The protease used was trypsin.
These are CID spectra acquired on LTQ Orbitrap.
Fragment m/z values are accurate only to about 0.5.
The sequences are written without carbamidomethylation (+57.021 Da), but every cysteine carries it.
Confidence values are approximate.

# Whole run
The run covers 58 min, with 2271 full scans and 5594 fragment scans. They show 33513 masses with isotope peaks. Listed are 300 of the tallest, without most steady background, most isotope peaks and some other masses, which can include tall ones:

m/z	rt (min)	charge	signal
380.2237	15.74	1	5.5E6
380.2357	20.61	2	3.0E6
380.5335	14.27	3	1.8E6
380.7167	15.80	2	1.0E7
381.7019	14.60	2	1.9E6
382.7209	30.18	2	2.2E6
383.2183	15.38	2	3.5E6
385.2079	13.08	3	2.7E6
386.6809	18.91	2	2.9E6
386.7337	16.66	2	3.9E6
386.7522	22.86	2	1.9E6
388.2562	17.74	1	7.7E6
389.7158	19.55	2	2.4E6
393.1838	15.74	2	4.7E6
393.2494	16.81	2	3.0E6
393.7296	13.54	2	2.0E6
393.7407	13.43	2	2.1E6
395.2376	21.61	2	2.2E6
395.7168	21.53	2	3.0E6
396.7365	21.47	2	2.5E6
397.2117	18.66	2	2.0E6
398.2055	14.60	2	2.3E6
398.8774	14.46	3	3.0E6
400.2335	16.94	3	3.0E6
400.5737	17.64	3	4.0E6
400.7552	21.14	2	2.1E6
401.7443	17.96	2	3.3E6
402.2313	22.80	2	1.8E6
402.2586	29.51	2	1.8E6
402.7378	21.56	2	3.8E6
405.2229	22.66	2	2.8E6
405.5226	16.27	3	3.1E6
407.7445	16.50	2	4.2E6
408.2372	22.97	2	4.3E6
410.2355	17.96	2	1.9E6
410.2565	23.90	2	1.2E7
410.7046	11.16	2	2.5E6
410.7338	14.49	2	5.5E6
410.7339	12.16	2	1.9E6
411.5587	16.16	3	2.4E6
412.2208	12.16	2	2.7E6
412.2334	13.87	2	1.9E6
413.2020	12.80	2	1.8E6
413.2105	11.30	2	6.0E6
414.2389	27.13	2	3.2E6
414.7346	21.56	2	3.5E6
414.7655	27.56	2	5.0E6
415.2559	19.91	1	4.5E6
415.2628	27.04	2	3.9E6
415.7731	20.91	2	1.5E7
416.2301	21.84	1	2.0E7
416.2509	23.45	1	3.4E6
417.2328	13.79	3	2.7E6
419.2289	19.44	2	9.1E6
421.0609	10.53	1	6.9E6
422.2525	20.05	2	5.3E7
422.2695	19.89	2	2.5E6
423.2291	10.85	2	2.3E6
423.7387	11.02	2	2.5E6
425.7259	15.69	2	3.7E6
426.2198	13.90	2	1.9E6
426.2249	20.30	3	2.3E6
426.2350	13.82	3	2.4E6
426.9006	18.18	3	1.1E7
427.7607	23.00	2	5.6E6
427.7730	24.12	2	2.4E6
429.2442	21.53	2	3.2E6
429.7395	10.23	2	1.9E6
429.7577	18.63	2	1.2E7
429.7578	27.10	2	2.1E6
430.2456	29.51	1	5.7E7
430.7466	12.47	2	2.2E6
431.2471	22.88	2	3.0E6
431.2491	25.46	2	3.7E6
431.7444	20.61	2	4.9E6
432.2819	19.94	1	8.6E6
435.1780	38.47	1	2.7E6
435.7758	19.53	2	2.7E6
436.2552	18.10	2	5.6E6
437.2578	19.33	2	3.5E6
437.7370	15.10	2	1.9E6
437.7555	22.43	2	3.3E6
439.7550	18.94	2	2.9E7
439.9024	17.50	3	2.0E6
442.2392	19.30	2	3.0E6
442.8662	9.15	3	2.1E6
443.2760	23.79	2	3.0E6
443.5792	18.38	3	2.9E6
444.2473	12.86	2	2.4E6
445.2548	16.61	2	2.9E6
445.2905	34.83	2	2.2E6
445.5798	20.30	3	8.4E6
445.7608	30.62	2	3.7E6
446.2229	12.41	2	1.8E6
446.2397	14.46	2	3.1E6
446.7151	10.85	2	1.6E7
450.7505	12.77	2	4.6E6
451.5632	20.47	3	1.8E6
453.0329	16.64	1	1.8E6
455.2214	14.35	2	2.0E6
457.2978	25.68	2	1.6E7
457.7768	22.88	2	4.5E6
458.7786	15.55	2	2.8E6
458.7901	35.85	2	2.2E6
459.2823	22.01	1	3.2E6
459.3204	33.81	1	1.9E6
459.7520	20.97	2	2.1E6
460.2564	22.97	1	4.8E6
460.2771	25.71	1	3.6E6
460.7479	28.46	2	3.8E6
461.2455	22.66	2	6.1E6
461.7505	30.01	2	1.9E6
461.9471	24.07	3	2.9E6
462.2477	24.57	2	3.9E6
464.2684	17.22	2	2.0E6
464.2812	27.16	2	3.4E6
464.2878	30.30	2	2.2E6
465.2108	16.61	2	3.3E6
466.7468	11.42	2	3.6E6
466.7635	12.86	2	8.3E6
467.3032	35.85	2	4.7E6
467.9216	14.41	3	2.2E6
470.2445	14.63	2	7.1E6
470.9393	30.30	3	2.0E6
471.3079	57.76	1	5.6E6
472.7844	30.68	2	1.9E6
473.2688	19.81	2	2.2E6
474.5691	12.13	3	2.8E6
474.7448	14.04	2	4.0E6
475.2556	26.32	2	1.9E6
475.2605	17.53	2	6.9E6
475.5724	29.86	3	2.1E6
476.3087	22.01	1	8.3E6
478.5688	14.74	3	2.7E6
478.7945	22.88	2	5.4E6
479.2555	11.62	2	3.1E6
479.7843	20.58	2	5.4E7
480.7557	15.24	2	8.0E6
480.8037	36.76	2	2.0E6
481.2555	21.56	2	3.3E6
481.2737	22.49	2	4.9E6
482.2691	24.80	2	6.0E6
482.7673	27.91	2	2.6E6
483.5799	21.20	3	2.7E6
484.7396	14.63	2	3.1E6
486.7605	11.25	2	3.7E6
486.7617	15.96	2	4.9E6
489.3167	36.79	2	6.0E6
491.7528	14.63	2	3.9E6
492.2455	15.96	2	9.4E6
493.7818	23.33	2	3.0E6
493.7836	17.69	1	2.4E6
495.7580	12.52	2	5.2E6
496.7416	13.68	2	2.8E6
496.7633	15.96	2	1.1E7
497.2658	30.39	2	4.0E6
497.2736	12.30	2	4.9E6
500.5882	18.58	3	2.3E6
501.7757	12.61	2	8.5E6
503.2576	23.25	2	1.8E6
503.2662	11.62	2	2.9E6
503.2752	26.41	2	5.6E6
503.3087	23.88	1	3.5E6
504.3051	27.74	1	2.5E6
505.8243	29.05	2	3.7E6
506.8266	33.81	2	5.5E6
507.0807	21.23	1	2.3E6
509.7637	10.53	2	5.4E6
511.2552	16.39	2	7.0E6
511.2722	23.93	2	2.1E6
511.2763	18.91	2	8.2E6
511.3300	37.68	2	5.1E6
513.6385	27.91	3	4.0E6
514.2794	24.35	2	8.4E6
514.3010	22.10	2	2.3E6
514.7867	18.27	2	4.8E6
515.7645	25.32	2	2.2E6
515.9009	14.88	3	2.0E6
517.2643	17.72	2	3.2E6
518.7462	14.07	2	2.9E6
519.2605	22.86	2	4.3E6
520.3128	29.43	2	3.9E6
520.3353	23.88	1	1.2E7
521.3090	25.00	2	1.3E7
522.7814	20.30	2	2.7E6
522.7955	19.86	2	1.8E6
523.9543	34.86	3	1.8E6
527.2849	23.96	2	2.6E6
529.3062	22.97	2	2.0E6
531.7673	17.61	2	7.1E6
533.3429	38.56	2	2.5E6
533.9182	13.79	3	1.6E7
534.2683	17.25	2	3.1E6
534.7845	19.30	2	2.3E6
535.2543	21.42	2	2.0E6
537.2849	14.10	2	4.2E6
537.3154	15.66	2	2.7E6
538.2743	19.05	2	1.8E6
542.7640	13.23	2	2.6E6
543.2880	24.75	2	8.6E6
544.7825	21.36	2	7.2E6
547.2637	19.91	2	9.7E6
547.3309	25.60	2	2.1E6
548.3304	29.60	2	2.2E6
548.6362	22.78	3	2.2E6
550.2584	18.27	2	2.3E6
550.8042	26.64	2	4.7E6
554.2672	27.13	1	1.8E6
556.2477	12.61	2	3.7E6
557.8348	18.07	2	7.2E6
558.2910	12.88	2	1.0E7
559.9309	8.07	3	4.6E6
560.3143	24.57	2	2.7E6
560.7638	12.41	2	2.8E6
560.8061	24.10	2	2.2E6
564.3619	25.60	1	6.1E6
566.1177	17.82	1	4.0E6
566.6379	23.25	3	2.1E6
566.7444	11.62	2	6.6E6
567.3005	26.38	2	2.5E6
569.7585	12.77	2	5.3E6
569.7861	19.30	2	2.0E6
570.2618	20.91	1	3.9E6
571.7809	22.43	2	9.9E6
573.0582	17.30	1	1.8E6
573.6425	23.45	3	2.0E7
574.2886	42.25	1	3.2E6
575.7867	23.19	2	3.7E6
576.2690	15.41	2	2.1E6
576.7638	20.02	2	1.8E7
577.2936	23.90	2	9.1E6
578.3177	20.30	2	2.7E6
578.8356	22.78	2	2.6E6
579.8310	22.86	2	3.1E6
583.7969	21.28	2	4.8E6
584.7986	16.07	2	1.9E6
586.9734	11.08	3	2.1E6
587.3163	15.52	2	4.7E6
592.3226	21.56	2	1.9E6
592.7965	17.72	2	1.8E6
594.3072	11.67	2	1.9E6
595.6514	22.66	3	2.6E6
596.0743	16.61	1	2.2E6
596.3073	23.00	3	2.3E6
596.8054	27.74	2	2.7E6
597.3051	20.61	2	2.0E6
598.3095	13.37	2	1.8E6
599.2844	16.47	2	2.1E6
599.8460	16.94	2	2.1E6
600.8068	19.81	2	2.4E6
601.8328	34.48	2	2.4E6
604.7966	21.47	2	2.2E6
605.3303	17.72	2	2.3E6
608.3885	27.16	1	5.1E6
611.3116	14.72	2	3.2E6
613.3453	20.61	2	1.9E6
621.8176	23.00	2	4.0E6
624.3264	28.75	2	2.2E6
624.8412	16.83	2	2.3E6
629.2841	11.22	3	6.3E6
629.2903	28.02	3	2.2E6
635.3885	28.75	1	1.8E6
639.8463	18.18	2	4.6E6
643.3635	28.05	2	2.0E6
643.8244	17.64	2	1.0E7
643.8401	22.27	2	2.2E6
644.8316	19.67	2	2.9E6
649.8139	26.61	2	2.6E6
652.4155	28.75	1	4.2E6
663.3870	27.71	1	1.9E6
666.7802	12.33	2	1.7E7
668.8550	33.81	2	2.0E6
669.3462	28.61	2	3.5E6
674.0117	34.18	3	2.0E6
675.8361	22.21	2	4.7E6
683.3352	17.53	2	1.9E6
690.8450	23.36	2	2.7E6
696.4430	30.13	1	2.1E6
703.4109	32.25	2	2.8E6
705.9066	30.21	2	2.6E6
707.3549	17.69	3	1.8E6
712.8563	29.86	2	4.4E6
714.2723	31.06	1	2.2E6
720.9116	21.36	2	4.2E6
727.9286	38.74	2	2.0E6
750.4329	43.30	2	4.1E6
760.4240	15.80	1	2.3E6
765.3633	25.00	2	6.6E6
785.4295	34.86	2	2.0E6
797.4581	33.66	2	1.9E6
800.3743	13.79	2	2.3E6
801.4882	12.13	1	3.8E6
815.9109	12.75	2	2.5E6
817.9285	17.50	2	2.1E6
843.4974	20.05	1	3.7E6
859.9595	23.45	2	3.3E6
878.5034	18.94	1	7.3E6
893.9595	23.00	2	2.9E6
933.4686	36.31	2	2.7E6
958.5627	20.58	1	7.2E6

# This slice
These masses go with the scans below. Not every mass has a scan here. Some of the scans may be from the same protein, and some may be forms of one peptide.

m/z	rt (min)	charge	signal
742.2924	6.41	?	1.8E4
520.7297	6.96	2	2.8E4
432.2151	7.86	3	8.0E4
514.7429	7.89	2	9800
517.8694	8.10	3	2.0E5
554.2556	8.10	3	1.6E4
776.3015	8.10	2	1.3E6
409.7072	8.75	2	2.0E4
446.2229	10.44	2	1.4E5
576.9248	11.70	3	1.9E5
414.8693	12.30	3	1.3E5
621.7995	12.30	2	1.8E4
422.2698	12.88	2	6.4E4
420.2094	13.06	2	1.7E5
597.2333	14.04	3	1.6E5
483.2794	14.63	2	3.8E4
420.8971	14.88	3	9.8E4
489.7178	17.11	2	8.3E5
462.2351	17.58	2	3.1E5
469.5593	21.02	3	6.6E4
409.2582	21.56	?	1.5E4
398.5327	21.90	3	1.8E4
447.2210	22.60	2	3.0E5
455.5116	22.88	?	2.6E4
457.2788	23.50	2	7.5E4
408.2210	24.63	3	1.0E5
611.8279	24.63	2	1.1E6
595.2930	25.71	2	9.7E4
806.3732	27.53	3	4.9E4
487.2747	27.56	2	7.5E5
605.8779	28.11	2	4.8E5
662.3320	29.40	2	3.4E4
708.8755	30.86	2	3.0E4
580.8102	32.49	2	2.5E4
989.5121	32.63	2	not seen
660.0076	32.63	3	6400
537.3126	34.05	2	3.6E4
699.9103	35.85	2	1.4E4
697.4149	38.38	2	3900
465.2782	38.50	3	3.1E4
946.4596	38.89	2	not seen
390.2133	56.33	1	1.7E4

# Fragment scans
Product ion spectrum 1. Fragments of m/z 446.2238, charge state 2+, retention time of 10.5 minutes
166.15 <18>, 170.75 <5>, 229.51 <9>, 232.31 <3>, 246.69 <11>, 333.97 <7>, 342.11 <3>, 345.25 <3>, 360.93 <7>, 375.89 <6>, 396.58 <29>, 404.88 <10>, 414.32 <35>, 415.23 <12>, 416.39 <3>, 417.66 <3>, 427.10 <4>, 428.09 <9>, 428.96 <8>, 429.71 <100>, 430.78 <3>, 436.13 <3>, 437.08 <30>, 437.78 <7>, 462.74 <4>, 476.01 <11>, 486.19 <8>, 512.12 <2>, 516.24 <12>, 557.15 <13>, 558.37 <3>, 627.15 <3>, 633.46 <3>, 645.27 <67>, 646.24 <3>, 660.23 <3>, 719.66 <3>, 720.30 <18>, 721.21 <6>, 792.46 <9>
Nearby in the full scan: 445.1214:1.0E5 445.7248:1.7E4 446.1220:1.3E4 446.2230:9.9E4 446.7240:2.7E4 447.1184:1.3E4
Peptide call: VM[Oxidation]EGNLGR (prob. 0.98)
What each peak is:
345.25 → y3
516.24 → y5
645.27 → y6
792.46 → y7
396.58 → y7++
660.23 → b6
627.15 → y6-H2O
437.08 → p-H2O++
646.24 → y6 13C

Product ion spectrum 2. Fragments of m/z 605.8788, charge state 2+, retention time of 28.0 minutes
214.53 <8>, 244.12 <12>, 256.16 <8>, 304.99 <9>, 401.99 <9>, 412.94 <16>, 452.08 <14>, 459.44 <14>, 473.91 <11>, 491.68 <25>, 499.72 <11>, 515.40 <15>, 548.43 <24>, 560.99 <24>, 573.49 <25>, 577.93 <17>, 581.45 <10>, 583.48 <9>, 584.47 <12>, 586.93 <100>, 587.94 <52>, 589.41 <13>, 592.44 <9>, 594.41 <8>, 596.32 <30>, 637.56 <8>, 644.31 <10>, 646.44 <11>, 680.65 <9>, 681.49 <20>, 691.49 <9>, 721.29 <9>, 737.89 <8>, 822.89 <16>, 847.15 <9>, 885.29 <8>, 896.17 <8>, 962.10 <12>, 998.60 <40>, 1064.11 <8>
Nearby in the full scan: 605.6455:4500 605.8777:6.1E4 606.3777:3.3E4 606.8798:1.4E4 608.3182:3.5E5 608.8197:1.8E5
Peptide call: VILSSPVISPAK (prob. 0.65)
What each peak is:
401.99 → y4
515.40 → y5
885.29 → y9
998.60 → y10
499.72 → y10++

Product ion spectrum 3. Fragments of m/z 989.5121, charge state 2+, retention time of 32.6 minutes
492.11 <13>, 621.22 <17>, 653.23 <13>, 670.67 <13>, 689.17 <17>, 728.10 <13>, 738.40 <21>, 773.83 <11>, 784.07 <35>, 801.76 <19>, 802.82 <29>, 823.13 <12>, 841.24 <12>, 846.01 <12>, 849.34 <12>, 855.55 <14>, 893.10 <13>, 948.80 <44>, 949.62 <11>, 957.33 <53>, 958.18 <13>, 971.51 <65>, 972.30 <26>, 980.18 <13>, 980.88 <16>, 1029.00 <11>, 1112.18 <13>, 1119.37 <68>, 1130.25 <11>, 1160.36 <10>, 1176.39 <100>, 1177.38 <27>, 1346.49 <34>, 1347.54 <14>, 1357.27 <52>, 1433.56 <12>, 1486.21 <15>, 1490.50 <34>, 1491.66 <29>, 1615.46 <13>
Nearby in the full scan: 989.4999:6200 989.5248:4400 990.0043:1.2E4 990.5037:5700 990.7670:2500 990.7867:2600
Peptide call: IGVAM[Oxidation]GSGIGGLTNIEETSR (prob. 0.90)
What each peak is:
492.11 → y4
621.22 → y5
1119.37 → y10
1176.39 → y11
1346.49 → y13
1433.56 → y14
1490.50 → y15
689.17 → b8
841.24 → b10-H2O
980.18 → p-H2O++
1177.38 → y11 13C
1347.54 → y13 13C
1491.66 → y15 13C

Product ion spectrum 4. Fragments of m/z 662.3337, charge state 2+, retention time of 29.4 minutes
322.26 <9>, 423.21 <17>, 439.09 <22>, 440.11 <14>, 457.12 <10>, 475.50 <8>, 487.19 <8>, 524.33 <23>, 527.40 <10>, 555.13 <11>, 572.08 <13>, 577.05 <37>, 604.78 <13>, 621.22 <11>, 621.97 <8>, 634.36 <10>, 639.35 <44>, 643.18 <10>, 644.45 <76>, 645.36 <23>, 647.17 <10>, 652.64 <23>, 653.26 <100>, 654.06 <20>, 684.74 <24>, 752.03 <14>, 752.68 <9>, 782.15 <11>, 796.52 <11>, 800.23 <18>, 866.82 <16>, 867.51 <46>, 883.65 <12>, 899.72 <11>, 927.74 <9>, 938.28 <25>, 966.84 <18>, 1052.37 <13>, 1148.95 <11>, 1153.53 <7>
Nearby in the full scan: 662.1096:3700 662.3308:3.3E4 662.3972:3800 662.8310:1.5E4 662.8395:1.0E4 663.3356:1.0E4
Peptide call: GLTNADLDTTFR (prob. 0.99)
What each peak is:
322.26 → y2
423.21 → y3
524.33 → y4
639.35 → y5
752.03 → y6
867.51 → y7
938.28 → y8
1052.37 → y9
1153.53 → y10
577.05 → y10++
457.12 → b5
572.08 → b6
800.23 → b8
621.22 → y5-H2O
439.09 → b5-H2O
555.13 → b6-NH3
782.15 → b8-H2O
653.26 → p-H2O++

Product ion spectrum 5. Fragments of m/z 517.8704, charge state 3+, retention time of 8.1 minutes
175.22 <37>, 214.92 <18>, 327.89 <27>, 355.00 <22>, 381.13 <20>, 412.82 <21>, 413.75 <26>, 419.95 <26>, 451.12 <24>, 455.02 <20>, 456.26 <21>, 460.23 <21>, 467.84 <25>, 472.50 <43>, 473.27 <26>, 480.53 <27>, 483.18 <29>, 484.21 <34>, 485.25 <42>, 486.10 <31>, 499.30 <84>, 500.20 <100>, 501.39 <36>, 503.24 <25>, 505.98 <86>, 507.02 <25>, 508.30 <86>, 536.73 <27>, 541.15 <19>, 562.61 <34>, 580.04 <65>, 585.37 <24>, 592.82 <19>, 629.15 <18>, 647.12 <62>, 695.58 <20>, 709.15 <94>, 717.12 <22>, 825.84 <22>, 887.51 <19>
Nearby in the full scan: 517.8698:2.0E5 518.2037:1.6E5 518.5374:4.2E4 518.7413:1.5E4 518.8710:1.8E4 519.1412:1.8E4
Peptide call: GSNPDNEEEEM[Oxidation]ER (prob. 0.99)
What each peak is:
175.22 → y1
451.12 → y3
580.04 → y4
709.15 → y5
355.00 → y5++
419.95 → y6++
484.21 → y7++
541.15 → y8++
647.12 → y10++

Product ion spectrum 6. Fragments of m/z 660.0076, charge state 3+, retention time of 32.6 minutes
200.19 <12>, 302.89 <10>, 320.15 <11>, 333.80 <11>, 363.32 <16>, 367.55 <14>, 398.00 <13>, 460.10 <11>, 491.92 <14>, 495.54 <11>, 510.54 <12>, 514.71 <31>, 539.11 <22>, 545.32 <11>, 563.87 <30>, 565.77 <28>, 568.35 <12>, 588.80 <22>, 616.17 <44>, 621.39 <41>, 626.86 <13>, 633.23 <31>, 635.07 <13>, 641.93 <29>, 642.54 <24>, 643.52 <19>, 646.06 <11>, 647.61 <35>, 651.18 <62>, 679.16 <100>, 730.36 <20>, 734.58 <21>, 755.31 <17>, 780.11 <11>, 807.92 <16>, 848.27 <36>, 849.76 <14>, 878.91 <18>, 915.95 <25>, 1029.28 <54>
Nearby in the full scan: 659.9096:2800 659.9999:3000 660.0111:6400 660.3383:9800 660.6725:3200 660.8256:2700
Peptide call: IGVAM[Oxidation]GSGIGGLTNIEETSR (prob. 0.90)
What each peak is:
363.32 → y3
621.39 → y5
848.27 → y7
588.80 → y11++
545.32 → b6
1029.28 → b12
565.77 → b13++
679.16 → b15++

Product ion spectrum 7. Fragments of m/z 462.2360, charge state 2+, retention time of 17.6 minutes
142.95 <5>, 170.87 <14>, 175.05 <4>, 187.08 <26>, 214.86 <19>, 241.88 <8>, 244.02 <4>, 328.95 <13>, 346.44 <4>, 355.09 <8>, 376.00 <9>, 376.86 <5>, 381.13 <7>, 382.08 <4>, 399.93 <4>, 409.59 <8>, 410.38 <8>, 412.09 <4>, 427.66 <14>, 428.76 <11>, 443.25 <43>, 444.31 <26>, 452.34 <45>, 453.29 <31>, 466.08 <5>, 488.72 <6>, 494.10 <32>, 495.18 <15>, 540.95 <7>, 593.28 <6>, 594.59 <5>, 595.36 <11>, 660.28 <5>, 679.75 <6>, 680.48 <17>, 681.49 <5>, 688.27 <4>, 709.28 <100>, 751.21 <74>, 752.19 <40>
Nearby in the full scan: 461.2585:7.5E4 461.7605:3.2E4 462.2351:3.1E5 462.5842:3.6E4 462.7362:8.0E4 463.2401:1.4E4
Peptide call: TLNESGFR (prob. 0.70)
What each peak is:
175.05 → y1
466.08 → y4
595.36 → y5
709.28 → y6
355.09 → y6++
214.86 → b2
328.95 → b3
187.08 → a2

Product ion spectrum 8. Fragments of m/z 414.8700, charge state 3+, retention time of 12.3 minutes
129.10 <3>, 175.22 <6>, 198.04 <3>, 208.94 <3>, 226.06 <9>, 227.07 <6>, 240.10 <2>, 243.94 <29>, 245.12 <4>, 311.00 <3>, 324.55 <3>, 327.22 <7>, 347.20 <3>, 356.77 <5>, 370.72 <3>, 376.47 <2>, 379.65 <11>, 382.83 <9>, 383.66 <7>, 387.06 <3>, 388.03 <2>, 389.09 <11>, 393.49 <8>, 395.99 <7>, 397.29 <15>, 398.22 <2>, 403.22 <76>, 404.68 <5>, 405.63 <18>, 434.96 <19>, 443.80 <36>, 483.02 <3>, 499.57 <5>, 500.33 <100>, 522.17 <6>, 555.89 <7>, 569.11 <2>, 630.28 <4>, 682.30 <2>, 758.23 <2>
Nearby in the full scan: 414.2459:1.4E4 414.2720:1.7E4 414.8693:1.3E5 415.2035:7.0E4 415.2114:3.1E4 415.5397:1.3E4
Peptide call: DQIQHVEM[Oxidation]AR (prob. 0.99)
What each peak is:
175.22 → y1
522.17 → y4
758.23 → y6
379.65 → y6++
443.80 → y7++
500.33 → y8++
243.94 → b2
226.06 → b2-H2O
434.96 → y7-H2O++ or y7-NH3++

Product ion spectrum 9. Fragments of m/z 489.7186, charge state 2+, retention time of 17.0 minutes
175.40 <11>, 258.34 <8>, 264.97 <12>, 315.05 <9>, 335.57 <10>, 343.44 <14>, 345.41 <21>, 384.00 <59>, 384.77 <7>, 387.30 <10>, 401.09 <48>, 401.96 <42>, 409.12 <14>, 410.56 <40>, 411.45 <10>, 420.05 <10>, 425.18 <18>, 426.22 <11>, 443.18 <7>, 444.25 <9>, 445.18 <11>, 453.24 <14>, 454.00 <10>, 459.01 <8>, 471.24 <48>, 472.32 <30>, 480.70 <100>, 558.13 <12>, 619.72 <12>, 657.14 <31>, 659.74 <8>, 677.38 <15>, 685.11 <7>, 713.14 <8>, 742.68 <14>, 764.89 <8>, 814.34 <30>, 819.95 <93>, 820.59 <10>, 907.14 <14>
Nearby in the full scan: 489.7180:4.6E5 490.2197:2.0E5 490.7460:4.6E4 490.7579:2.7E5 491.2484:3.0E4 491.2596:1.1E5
Peptide call: ASYSM[Oxidation]EFK (prob. 0.70)
What each peak is:
657.14 → y5
819.95 → y6
410.56 → y6++
907.14 → y7
409.12 → b4
685.11 → b6
480.70 → p-H2O++

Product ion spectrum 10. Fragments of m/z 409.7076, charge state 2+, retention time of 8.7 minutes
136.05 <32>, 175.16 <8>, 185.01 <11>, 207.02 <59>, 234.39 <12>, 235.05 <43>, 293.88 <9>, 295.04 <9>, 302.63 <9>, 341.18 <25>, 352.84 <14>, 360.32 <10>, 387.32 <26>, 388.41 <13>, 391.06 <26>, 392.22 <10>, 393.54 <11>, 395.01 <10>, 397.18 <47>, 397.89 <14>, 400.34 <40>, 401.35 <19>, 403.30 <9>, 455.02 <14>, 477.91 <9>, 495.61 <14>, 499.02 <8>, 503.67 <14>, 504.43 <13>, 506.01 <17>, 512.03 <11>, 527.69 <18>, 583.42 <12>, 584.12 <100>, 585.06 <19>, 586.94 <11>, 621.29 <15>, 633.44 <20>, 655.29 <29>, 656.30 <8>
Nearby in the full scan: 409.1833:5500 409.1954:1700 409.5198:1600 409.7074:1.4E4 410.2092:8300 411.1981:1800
Peptide call: YAENPPK (prob. 0.60)
What each peak is:
341.18 → y3
584.12 → y5
655.29 → y6
235.05 → b2
207.02 → a2
400.34 → p-H2O++
585.06 → y5 13C
656.30 → y6 13C

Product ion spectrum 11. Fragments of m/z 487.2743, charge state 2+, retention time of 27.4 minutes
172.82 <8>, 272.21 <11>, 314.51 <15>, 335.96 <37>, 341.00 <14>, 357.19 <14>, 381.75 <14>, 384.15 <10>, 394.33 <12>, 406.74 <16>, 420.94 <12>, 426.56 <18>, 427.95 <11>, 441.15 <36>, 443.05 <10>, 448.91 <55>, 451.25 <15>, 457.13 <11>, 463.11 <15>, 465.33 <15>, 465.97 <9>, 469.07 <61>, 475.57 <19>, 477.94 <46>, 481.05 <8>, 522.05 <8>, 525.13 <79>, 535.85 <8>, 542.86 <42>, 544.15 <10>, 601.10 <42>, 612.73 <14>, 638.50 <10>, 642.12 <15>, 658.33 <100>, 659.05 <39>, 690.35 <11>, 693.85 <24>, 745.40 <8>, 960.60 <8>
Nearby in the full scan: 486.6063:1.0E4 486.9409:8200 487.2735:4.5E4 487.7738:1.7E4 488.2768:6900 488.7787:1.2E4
Peptide call: DGYIPLPAK (prob. 0.75)
What each peak is:
427.95 → y4
525.13 → y5
172.82 → b2
335.96 → b3
448.91 → b4
659.05 → b6
477.94 → p-H2O++

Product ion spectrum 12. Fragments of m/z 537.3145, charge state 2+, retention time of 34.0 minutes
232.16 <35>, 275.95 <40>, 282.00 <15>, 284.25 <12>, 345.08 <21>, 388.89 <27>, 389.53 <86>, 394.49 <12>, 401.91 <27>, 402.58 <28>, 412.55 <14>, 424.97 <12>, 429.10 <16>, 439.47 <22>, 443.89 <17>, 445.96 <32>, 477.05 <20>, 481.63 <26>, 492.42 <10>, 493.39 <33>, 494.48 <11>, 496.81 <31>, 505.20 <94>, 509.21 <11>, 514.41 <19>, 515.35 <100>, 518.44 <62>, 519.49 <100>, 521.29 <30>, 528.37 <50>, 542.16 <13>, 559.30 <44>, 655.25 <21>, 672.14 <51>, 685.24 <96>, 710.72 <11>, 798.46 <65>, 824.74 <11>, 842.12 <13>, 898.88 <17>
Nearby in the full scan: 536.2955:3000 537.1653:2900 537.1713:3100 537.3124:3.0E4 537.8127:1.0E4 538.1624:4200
Peptide call: M[Oxidation]QLGIIGLGR (prob. 0.99)
What each peak is:
232.16 → y2
345.08 → y3
401.91 → y4
515.35 → y5
685.24 → y7
798.46 → y8
275.95 → b2
388.89 → b3
445.96 → b4
559.30 → b5
672.14 → b6
429.10 → b4-NH3
542.16 → b5-NH3
655.25 → b6-NH3
528.37 → p-H2O++

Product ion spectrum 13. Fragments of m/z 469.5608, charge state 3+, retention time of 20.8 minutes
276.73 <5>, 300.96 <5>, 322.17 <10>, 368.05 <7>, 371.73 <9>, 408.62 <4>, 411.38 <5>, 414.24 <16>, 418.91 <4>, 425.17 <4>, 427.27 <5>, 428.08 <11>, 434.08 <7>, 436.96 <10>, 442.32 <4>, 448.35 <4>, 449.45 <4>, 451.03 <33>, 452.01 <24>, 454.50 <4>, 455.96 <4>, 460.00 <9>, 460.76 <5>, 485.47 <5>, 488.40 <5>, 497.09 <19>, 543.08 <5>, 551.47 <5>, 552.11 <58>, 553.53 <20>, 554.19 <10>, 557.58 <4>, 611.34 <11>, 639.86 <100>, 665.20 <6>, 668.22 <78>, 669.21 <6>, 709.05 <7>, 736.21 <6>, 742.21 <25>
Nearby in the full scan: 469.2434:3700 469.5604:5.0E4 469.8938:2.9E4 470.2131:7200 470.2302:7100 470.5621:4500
Peptide call: AGGDIEKAIDDM[Oxidation]R (prob. 0.99)
What each peak is:
322.17 → y2
436.96 → y3
552.11 → y4
665.20 → y5
736.21 → y6
497.09 → y8++
553.53 → y9++
611.34 → y10++
639.86 → y11++
668.22 → y12++
300.96 → b4
414.24 → b5
742.21 → b8
371.73 → b8++
428.08 → b9++

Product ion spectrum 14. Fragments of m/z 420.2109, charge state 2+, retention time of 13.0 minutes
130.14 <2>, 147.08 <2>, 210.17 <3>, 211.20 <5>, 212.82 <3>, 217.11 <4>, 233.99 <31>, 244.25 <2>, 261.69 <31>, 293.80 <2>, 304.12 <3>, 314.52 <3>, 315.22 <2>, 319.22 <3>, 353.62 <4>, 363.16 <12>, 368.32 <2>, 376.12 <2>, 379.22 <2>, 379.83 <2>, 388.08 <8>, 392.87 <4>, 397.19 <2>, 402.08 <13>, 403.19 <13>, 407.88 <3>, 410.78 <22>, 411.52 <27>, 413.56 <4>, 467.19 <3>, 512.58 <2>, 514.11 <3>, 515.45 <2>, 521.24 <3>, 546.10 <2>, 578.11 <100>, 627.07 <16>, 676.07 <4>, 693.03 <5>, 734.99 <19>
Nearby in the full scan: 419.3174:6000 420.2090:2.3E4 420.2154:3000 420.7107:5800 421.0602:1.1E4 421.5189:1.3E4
Peptide call: NFGQVM[Oxidation]K (prob. 0.99)
What each peak is:
392.87 → y3
521.24 → y4
578.11 → y5
363.16 → y6++
546.10 → b5
693.03 → b6
376.12 → y3-NH3
676.07 → b6-NH3
233.99 → a2
410.78 → p-H2O++

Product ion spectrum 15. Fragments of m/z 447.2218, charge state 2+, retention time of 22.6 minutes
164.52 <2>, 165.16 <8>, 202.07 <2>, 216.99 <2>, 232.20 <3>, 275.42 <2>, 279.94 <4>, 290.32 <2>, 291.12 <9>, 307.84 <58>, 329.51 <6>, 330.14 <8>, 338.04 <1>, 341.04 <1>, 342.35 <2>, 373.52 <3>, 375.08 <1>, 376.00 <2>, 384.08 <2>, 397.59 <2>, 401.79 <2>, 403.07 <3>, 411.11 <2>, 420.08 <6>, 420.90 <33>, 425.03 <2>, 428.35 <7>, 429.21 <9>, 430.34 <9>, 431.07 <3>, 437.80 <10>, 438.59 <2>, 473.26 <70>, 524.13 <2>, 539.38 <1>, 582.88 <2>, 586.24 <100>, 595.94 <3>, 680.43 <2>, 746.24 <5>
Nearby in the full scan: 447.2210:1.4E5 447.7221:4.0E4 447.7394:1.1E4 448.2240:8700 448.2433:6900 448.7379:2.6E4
Peptide call: FCLPNSR (prob. 0.75)
What each peak is:
376.00 → y3
473.26 → y4
586.24 → y5
746.24 → y6
373.52 → y6++
307.84 → b2
420.90 → b3
403.07 → b3-H2O
279.94 → a2
437.80 → p-H2O++

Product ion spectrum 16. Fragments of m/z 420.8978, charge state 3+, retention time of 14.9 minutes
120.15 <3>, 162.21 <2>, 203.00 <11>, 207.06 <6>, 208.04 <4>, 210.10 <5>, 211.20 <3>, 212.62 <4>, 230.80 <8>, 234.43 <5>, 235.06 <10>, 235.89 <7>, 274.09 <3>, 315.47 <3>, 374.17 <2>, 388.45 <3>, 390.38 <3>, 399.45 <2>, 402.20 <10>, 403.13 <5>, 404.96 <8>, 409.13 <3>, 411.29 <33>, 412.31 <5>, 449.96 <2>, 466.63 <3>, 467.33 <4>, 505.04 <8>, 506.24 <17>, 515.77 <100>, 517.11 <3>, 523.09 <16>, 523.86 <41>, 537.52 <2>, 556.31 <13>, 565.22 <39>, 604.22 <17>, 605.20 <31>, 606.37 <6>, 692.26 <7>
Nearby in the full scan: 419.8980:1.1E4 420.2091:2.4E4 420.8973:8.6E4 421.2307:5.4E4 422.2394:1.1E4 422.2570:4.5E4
Peptide call: MVTNAIEKAQR (prob. 0.85)
What each peak is:
374.17 → y3
515.77 → y9++
565.22 → y10++
517.11 → b5
556.31 → y10-H2O++
203.00 → a2

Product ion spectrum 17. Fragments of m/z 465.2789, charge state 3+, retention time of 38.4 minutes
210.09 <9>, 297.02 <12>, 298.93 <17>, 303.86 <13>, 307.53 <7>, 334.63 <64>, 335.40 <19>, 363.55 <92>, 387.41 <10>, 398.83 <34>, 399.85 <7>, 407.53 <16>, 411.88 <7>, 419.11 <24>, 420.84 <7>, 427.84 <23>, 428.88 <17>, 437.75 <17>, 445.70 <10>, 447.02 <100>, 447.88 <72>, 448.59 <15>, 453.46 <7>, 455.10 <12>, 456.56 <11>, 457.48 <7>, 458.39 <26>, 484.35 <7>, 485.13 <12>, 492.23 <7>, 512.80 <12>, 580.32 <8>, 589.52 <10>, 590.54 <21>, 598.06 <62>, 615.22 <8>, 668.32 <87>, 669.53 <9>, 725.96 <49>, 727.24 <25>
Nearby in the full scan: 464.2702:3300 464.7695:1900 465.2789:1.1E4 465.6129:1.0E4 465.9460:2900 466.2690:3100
Peptide call: AQDLGIQPLAVIR (prob. 0.99)
What each peak is:
458.39 → y4
668.32 → y6
334.63 → y6++
398.83 → y7++
455.10 → y8++
485.13 → b5
363.55 → b7++
297.02 → b3-H2O
598.06 → b6 or y11++

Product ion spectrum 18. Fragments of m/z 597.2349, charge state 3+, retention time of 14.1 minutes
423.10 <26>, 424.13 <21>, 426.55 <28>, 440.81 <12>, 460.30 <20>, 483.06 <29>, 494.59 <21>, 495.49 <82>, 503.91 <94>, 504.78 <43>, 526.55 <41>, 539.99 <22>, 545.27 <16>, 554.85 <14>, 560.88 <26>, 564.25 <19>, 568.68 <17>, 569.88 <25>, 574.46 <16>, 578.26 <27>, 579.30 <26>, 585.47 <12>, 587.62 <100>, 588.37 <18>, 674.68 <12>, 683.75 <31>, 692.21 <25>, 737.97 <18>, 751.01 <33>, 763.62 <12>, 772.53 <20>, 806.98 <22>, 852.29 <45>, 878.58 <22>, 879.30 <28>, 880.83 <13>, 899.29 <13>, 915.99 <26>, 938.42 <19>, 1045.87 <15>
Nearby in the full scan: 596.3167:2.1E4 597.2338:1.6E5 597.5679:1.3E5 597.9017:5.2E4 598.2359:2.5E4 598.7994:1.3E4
Peptide call: MEM[Dioxidation]PGCSLCM[Oxidation]GNQAR (prob. 0.45); else M[Dioxidation]EMPGCSLCM[Oxidation]GNQAR (prob. 0.45)
Positional isomers that this scan does not fully resolve.
What each peak is for the leading candidate:
545.27 → y5
692.21 → y6
852.29 → y7
426.55 → y7++
483.06 → y8++
526.55 → y9++
683.75 → y12++
578.26 → b5
938.42 → b8

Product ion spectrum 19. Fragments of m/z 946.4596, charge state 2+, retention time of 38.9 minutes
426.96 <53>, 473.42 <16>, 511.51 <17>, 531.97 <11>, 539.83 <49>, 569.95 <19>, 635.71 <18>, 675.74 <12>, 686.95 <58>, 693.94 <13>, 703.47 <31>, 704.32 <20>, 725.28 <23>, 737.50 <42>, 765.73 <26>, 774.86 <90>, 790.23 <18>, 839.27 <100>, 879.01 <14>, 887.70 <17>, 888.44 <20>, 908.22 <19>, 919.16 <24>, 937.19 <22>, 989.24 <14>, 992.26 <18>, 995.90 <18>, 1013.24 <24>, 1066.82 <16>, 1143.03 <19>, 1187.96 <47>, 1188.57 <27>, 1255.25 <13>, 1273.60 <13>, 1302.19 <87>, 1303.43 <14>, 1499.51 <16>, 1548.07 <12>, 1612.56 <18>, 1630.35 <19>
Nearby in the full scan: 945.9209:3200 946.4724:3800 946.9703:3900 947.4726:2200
Peptide call: DVEVM[Oxidation]NPVIM[Oxidation]LDEIDK (prob. 0.95)
What each peak is:
879.01 → y7
992.26 → y8
1188.57 → y10
1302.19 → y11
725.28 → y12++
774.86 → y13++
839.27 → y14++
1013.24 → b9
1273.60 → b11
1630.35 → b14
765.73 → y13-H2O++
686.95 → b6-NH3
1255.25 → b11-H2O
1499.51 → b13-H2O
1612.56 → b14-H2O
937.19 → p-H2O++

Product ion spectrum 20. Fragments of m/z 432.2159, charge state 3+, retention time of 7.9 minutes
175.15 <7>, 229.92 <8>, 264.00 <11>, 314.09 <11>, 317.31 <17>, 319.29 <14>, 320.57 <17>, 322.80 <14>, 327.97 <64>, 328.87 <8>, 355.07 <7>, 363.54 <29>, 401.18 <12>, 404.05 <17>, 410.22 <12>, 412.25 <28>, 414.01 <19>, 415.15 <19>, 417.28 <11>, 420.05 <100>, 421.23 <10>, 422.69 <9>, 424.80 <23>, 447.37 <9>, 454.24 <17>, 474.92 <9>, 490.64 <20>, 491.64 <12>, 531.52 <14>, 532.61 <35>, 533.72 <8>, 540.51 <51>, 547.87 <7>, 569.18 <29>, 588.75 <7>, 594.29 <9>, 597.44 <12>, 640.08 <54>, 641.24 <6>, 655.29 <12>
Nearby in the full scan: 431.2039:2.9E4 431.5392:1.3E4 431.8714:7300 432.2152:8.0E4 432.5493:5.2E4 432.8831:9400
Peptide call: TKAEPQADGSYK (prob. 0.98)
What each peak is:
454.24 → y4
569.18 → y5
640.08 → y6
320.57 → y6++
597.44 → y11++
229.92 → b2
655.29 → b6
327.97 → b6++
363.54 → b7++
319.29 → b6-H2O++
412.25 → b4-H2O or b8-H2O++
641.24 → y6 13C

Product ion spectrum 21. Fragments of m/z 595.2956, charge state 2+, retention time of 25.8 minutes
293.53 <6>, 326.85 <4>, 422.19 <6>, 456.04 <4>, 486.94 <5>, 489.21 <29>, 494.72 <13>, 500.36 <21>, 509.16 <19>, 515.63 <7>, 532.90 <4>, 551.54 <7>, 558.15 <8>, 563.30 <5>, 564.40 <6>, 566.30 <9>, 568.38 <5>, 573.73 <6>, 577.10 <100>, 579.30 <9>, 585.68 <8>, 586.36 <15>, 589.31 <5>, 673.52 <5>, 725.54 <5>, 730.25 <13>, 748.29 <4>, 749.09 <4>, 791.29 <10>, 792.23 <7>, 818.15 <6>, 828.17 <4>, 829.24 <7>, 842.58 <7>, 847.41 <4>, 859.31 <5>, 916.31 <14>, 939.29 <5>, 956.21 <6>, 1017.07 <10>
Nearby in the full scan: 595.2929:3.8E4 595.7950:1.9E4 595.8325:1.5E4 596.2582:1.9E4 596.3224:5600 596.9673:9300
Peptide call: ATTGEFTFTSK (prob. 0.85)
What each peak is:
730.25 → y6
859.31 → y7
916.31 → y8
1017.07 → y9
509.16 → y9++
956.21 → b9
500.36 → y9-H2O++
586.36 → p-H2O++

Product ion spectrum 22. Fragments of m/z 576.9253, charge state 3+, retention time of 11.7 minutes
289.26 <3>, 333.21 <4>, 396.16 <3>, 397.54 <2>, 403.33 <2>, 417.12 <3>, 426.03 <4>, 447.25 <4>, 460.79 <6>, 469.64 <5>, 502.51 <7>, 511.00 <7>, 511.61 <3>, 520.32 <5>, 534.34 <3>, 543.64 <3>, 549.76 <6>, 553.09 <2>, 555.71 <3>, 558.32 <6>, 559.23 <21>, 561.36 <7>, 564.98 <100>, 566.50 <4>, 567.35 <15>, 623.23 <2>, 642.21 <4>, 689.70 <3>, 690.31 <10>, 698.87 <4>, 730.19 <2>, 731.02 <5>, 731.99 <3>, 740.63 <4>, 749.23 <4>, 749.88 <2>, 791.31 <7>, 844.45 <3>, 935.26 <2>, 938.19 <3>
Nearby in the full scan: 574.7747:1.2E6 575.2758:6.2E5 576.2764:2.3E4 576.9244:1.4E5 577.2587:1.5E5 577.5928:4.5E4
Peptide call: M[Oxidation]KM[Oxidation]EAGNGSTEDLTGR (prob. 0.99)
What each peak is:
333.21 → y3
561.36 → y5
690.31 → y6
623.23 → b5
469.64 → b9++
520.32 → b10++
642.21 → b12++
698.87 → b13++

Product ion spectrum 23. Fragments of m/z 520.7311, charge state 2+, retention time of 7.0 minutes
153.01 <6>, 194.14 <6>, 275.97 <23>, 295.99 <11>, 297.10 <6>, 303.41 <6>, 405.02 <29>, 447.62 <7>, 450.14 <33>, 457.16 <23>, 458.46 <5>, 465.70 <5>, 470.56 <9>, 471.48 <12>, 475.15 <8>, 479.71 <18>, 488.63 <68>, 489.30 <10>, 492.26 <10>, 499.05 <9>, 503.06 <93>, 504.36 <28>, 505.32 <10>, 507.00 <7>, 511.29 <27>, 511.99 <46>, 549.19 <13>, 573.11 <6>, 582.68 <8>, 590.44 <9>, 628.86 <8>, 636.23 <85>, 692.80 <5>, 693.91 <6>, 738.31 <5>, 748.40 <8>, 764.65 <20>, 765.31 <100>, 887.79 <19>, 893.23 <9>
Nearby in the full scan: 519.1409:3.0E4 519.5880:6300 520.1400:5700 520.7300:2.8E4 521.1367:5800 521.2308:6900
Peptide call: M[Oxidation]QESVM[Oxidation]QR (prob. 0.99)
What each peak is:
450.14 → y3
549.19 → y4
636.23 → y5
765.31 → y6
893.23 → y7
447.62 → y7++
275.97 → b2
405.02 → b3
738.31 → b6
475.15 → b4-NH3
573.11 → b5-H2O
511.99 → p-H2O++

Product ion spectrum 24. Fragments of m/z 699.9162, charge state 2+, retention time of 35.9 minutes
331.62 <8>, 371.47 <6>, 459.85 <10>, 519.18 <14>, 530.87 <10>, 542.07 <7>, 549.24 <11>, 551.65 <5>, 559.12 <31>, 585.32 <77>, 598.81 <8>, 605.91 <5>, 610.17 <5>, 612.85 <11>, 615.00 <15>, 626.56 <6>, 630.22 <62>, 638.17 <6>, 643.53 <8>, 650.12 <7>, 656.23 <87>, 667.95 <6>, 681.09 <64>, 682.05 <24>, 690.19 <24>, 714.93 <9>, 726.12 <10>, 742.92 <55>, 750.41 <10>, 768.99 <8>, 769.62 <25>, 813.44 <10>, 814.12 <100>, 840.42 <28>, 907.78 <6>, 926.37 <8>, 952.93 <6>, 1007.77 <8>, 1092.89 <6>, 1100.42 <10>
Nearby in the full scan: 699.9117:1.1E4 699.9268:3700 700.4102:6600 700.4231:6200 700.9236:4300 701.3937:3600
Peptide call: VAQM[Oxidation]LAIAPSILR (prob. 0.99)
What each peak is:
585.32 → y5
656.23 → y6
840.42 → y8
1100.42 → y10
615.00 → y11++
650.12 → y12++
559.12 → b5
630.22 → b6
814.12 → b8
638.17 → y6-H2O
605.91 → y11-H2O++
542.07 → b5-NH3
726.12 → b7-NH3

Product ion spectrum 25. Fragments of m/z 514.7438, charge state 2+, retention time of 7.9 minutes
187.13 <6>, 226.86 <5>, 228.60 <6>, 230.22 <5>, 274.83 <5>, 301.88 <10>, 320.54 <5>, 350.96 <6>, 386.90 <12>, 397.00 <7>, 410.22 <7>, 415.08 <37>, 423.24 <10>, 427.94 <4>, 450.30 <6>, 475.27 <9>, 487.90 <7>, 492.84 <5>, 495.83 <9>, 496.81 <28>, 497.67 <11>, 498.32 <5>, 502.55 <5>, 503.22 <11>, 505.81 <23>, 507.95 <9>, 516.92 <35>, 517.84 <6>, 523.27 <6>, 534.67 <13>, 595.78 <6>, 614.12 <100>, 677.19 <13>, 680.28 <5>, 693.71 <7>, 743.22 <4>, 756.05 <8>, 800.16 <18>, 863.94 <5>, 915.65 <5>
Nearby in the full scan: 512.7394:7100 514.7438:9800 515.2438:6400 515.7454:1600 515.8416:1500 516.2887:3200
Peptide call: IDGEPNNGGR (prob. 0.85)
What each peak is:
516.92 → y5
614.12 → y6
743.22 → y7
800.16 → y8
415.08 → b4
397.00 → b4-H2O
386.90 → a4
505.81 → p-H2O++
517.84 → y5 13C

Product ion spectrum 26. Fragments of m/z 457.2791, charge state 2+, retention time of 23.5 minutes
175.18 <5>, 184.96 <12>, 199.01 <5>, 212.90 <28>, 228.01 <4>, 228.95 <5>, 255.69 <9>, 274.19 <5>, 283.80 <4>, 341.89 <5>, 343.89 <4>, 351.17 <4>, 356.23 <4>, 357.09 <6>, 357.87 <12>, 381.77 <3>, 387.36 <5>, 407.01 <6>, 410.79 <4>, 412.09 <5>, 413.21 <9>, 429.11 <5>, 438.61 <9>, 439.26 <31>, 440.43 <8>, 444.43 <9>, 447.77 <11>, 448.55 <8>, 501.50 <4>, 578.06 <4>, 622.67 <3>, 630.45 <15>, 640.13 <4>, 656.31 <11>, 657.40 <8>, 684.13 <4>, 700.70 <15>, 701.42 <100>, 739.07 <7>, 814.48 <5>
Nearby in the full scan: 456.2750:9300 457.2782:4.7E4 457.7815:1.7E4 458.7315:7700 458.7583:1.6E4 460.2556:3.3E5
Peptide call: VLAENLVR (prob. 0.98)
What each peak is:
175.18 → y1
274.19 → y2
387.36 → y3
501.50 → y4
630.45 → y5
701.42 → y6
351.17 → y6++
814.48 → y7
212.90 → b2
413.21 → b4

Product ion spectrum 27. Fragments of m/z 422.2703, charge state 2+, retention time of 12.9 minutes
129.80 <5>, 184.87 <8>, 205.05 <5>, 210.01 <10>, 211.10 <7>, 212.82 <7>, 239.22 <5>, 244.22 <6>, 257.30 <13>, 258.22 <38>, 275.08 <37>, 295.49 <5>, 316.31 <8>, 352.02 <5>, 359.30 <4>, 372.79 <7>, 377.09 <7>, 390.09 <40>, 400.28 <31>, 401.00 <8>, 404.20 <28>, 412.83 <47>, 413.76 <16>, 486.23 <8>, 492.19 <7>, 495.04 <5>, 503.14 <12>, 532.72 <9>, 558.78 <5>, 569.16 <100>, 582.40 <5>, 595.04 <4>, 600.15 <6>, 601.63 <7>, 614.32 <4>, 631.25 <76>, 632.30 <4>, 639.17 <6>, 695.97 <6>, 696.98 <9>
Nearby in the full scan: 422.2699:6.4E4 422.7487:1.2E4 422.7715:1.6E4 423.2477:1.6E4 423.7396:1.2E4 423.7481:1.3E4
Peptide call: VIKLDQK (prob. 0.95)
What each peak is:
275.08 → y2
390.09 → y3
503.14 → y4
631.25 → y5
372.79 → y6++
569.16 → b5
412.83 → p-H2O++
632.30 → y5 13C

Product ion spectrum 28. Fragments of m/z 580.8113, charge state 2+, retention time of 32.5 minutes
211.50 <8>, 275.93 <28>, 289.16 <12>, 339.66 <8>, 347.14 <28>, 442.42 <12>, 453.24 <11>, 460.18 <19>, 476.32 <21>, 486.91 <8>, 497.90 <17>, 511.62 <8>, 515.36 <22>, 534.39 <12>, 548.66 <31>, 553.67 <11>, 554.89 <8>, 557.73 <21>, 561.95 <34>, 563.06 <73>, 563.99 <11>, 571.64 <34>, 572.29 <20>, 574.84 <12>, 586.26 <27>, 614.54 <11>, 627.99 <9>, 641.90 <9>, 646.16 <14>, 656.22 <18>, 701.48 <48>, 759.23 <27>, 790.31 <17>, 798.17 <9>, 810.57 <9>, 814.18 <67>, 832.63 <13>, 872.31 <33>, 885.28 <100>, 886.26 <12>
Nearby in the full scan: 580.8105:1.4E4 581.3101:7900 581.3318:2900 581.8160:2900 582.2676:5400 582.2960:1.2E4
Peptide call: M[Oxidation]QALDALLNR (prob. 0.99)
What each peak is:
289.16 → y2
515.36 → y4
586.26 → y5
701.48 → y6
814.18 → y7
885.28 → y8
275.93 → b2
347.14 → b3
460.18 → b4
646.16 → b6
759.23 → b7
872.31 → b8
571.64 → p-H2O++
886.26 → y8 13C

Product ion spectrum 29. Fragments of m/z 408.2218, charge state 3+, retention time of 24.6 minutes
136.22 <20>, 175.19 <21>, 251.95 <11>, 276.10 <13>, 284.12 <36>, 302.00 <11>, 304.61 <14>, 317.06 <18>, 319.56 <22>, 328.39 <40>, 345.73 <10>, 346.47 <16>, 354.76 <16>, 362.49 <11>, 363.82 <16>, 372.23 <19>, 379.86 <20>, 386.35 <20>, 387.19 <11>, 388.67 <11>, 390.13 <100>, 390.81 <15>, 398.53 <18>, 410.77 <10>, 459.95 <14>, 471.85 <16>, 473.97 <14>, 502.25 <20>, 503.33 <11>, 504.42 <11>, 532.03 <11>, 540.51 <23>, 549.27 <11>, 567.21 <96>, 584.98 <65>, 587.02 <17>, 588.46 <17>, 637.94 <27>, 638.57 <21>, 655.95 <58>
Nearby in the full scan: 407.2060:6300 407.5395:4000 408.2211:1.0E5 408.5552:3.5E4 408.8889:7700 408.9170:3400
Peptide call: AALESIAYQTR (prob. 0.99)
What each peak is:
637.94 → y5
540.51 → y9++
471.85 → b5
584.98 → b6
655.95 → b7
328.39 → b7++
473.97 → b9++
284.12 → b6-H2O++ or y4++
319.56 → y5++ or b7-H2O++
567.21 → y4 or y10-H2O++

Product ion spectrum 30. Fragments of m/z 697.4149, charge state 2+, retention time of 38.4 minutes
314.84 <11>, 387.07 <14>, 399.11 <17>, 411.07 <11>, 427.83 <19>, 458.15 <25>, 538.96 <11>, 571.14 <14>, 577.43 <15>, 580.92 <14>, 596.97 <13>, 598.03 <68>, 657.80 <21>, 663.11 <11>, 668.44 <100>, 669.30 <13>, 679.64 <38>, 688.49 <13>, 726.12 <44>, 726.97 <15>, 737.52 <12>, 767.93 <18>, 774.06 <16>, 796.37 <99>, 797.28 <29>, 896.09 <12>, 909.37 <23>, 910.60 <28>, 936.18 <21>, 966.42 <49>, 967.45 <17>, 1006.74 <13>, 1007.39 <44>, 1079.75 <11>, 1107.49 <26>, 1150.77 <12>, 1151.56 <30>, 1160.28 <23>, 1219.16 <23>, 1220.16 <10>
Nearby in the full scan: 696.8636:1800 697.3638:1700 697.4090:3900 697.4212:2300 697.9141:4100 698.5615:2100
Peptide call: AQDLGIQPLAVIR (prob. 0.99)
What each peak is:
387.07 → y3
458.15 → y4
571.14 → y5
668.44 → y6
796.37 → y7
909.37 → y8
966.42 → y9
1079.75 → y10
314.84 → b3
427.83 → b4
598.03 → b6
726.12 → b7
936.18 → b9
1007.39 → b10
411.07 → b4-NH3
688.49 → p-H2O++
669.30 → y6 13C
726.97 → b7 13C
797.28 → y7 13C
967.45 → y9 13C

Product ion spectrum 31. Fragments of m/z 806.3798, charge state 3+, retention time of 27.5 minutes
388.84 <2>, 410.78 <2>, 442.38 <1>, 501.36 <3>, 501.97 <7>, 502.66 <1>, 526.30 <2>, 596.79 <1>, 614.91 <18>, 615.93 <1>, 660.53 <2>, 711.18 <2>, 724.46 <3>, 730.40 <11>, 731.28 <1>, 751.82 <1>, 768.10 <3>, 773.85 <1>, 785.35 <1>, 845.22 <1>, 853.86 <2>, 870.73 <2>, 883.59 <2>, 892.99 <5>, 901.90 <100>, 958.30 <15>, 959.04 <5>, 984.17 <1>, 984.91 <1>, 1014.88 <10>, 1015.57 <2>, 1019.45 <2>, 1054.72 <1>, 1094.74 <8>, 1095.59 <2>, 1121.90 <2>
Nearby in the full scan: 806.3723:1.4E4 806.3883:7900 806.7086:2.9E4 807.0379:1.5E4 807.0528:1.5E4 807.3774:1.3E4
Peptide call: DICLIPSSAHGTNPATANM[Dioxidation]AGMR (prob. 0.20); else DICLIPSSAHGTNPATANMAGM[Dioxidation]R (prob. 0.20)
Positional isomers that this scan does not fully resolve.
What each peak is for the leading candidate:
711.18 → y6
526.30 → y10++
901.90 → y18++
958.30 → y19++
1014.88 → y20++
1094.74 → y21++
388.84 → b3
501.97 → b4
614.91 → b5
730.40 → y21+++ or y14++
615.93 → b5 13C

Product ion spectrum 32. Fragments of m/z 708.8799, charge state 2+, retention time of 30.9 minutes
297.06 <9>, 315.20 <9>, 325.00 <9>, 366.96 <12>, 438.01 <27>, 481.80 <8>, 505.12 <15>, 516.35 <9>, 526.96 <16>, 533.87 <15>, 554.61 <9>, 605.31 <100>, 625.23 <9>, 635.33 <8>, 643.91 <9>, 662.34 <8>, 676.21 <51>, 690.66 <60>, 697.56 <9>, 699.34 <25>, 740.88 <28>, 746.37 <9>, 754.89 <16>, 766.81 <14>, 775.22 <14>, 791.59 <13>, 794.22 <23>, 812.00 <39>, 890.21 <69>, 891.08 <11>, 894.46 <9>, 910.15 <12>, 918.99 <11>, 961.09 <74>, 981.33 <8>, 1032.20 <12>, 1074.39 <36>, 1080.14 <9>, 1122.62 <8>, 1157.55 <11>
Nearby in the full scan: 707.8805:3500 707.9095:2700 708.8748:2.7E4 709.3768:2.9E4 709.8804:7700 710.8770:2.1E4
Peptide call: EGGVLADVAPTM[Oxidation]LK (prob. 0.99)
What each peak is:
605.31 → y5
676.21 → y6
775.22 → y7
890.21 → y8
961.09 → y9
1074.39 → y10
526.96 → b6
812.00 → b9
325.00 → b4-H2O
438.01 → b5-H2O
794.22 → b9-H2O
891.08 → y8 13C

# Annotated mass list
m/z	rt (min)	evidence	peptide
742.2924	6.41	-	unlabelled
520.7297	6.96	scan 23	M[Oxidation]QESVM[Oxidation]QR
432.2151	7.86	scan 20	TKAEPQADGSYK
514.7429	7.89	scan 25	IDGEPNNGGR
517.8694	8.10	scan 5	GSNPDNEEEEM[Oxidation]ER
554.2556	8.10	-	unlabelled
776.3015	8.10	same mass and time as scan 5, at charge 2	GSNPDNEEEEM[Oxidation]ER
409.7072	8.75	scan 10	YAENPPK (uncertain)
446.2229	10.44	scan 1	VM[Oxidation]EGNLGR
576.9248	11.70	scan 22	M[Oxidation]KM[Oxidation]EAGNGSTEDLTGR
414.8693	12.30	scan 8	DQIQHVEM[Oxidation]AR
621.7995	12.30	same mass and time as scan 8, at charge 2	DQIQHVEM[Oxidation]AR
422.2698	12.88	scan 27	VIKLDQK
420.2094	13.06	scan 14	NFGQVM[Oxidation]K
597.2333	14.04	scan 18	MEM[Dioxidation]PGCSLCM[Oxidation]GNQAR (site uncertain)
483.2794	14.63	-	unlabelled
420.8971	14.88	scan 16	MVTNAIEKAQR
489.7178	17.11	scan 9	ASYSM[Oxidation]EFK (uncertain)
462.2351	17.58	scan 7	TLNESGFR (uncertain)
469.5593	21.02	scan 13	AGGDIEKAIDDM[Oxidation]R
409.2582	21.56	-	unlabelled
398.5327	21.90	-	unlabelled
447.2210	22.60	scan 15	FCLPNSR (uncertain)
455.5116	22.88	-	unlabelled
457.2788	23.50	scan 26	VLAENLVR
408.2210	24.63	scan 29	AALESIAYQTR
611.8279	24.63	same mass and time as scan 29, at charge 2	AALESIAYQTR
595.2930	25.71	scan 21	ATTGEFTFTSK
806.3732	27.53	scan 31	DICLIPSSAHGTNPATANM[Dioxidation]AGMR (only a guess)
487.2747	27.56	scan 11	DGYIPLPAK (uncertain)
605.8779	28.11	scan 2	VILSSPVISPAK (uncertain)
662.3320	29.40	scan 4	GLTNADLDTTFR
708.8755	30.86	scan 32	EGGVLADVAPTM[Oxidation]LK
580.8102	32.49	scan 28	M[Oxidation]QALDALLNR
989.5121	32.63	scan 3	IGVAM[Oxidation]GSGIGGLTNIEETSR
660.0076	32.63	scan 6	IGVAM[Oxidation]GSGIGGLTNIEETSR
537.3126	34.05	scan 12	M[Oxidation]QLGIIGLGR
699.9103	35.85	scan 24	VAQM[Oxidation]LAIAPSILR
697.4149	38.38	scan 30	AQDLGIQPLAVIR
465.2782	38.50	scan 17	AQDLGIQPLAVIR
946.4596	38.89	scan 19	DVEVM[Oxidation]NPVIM[Oxidation]LDEIDK
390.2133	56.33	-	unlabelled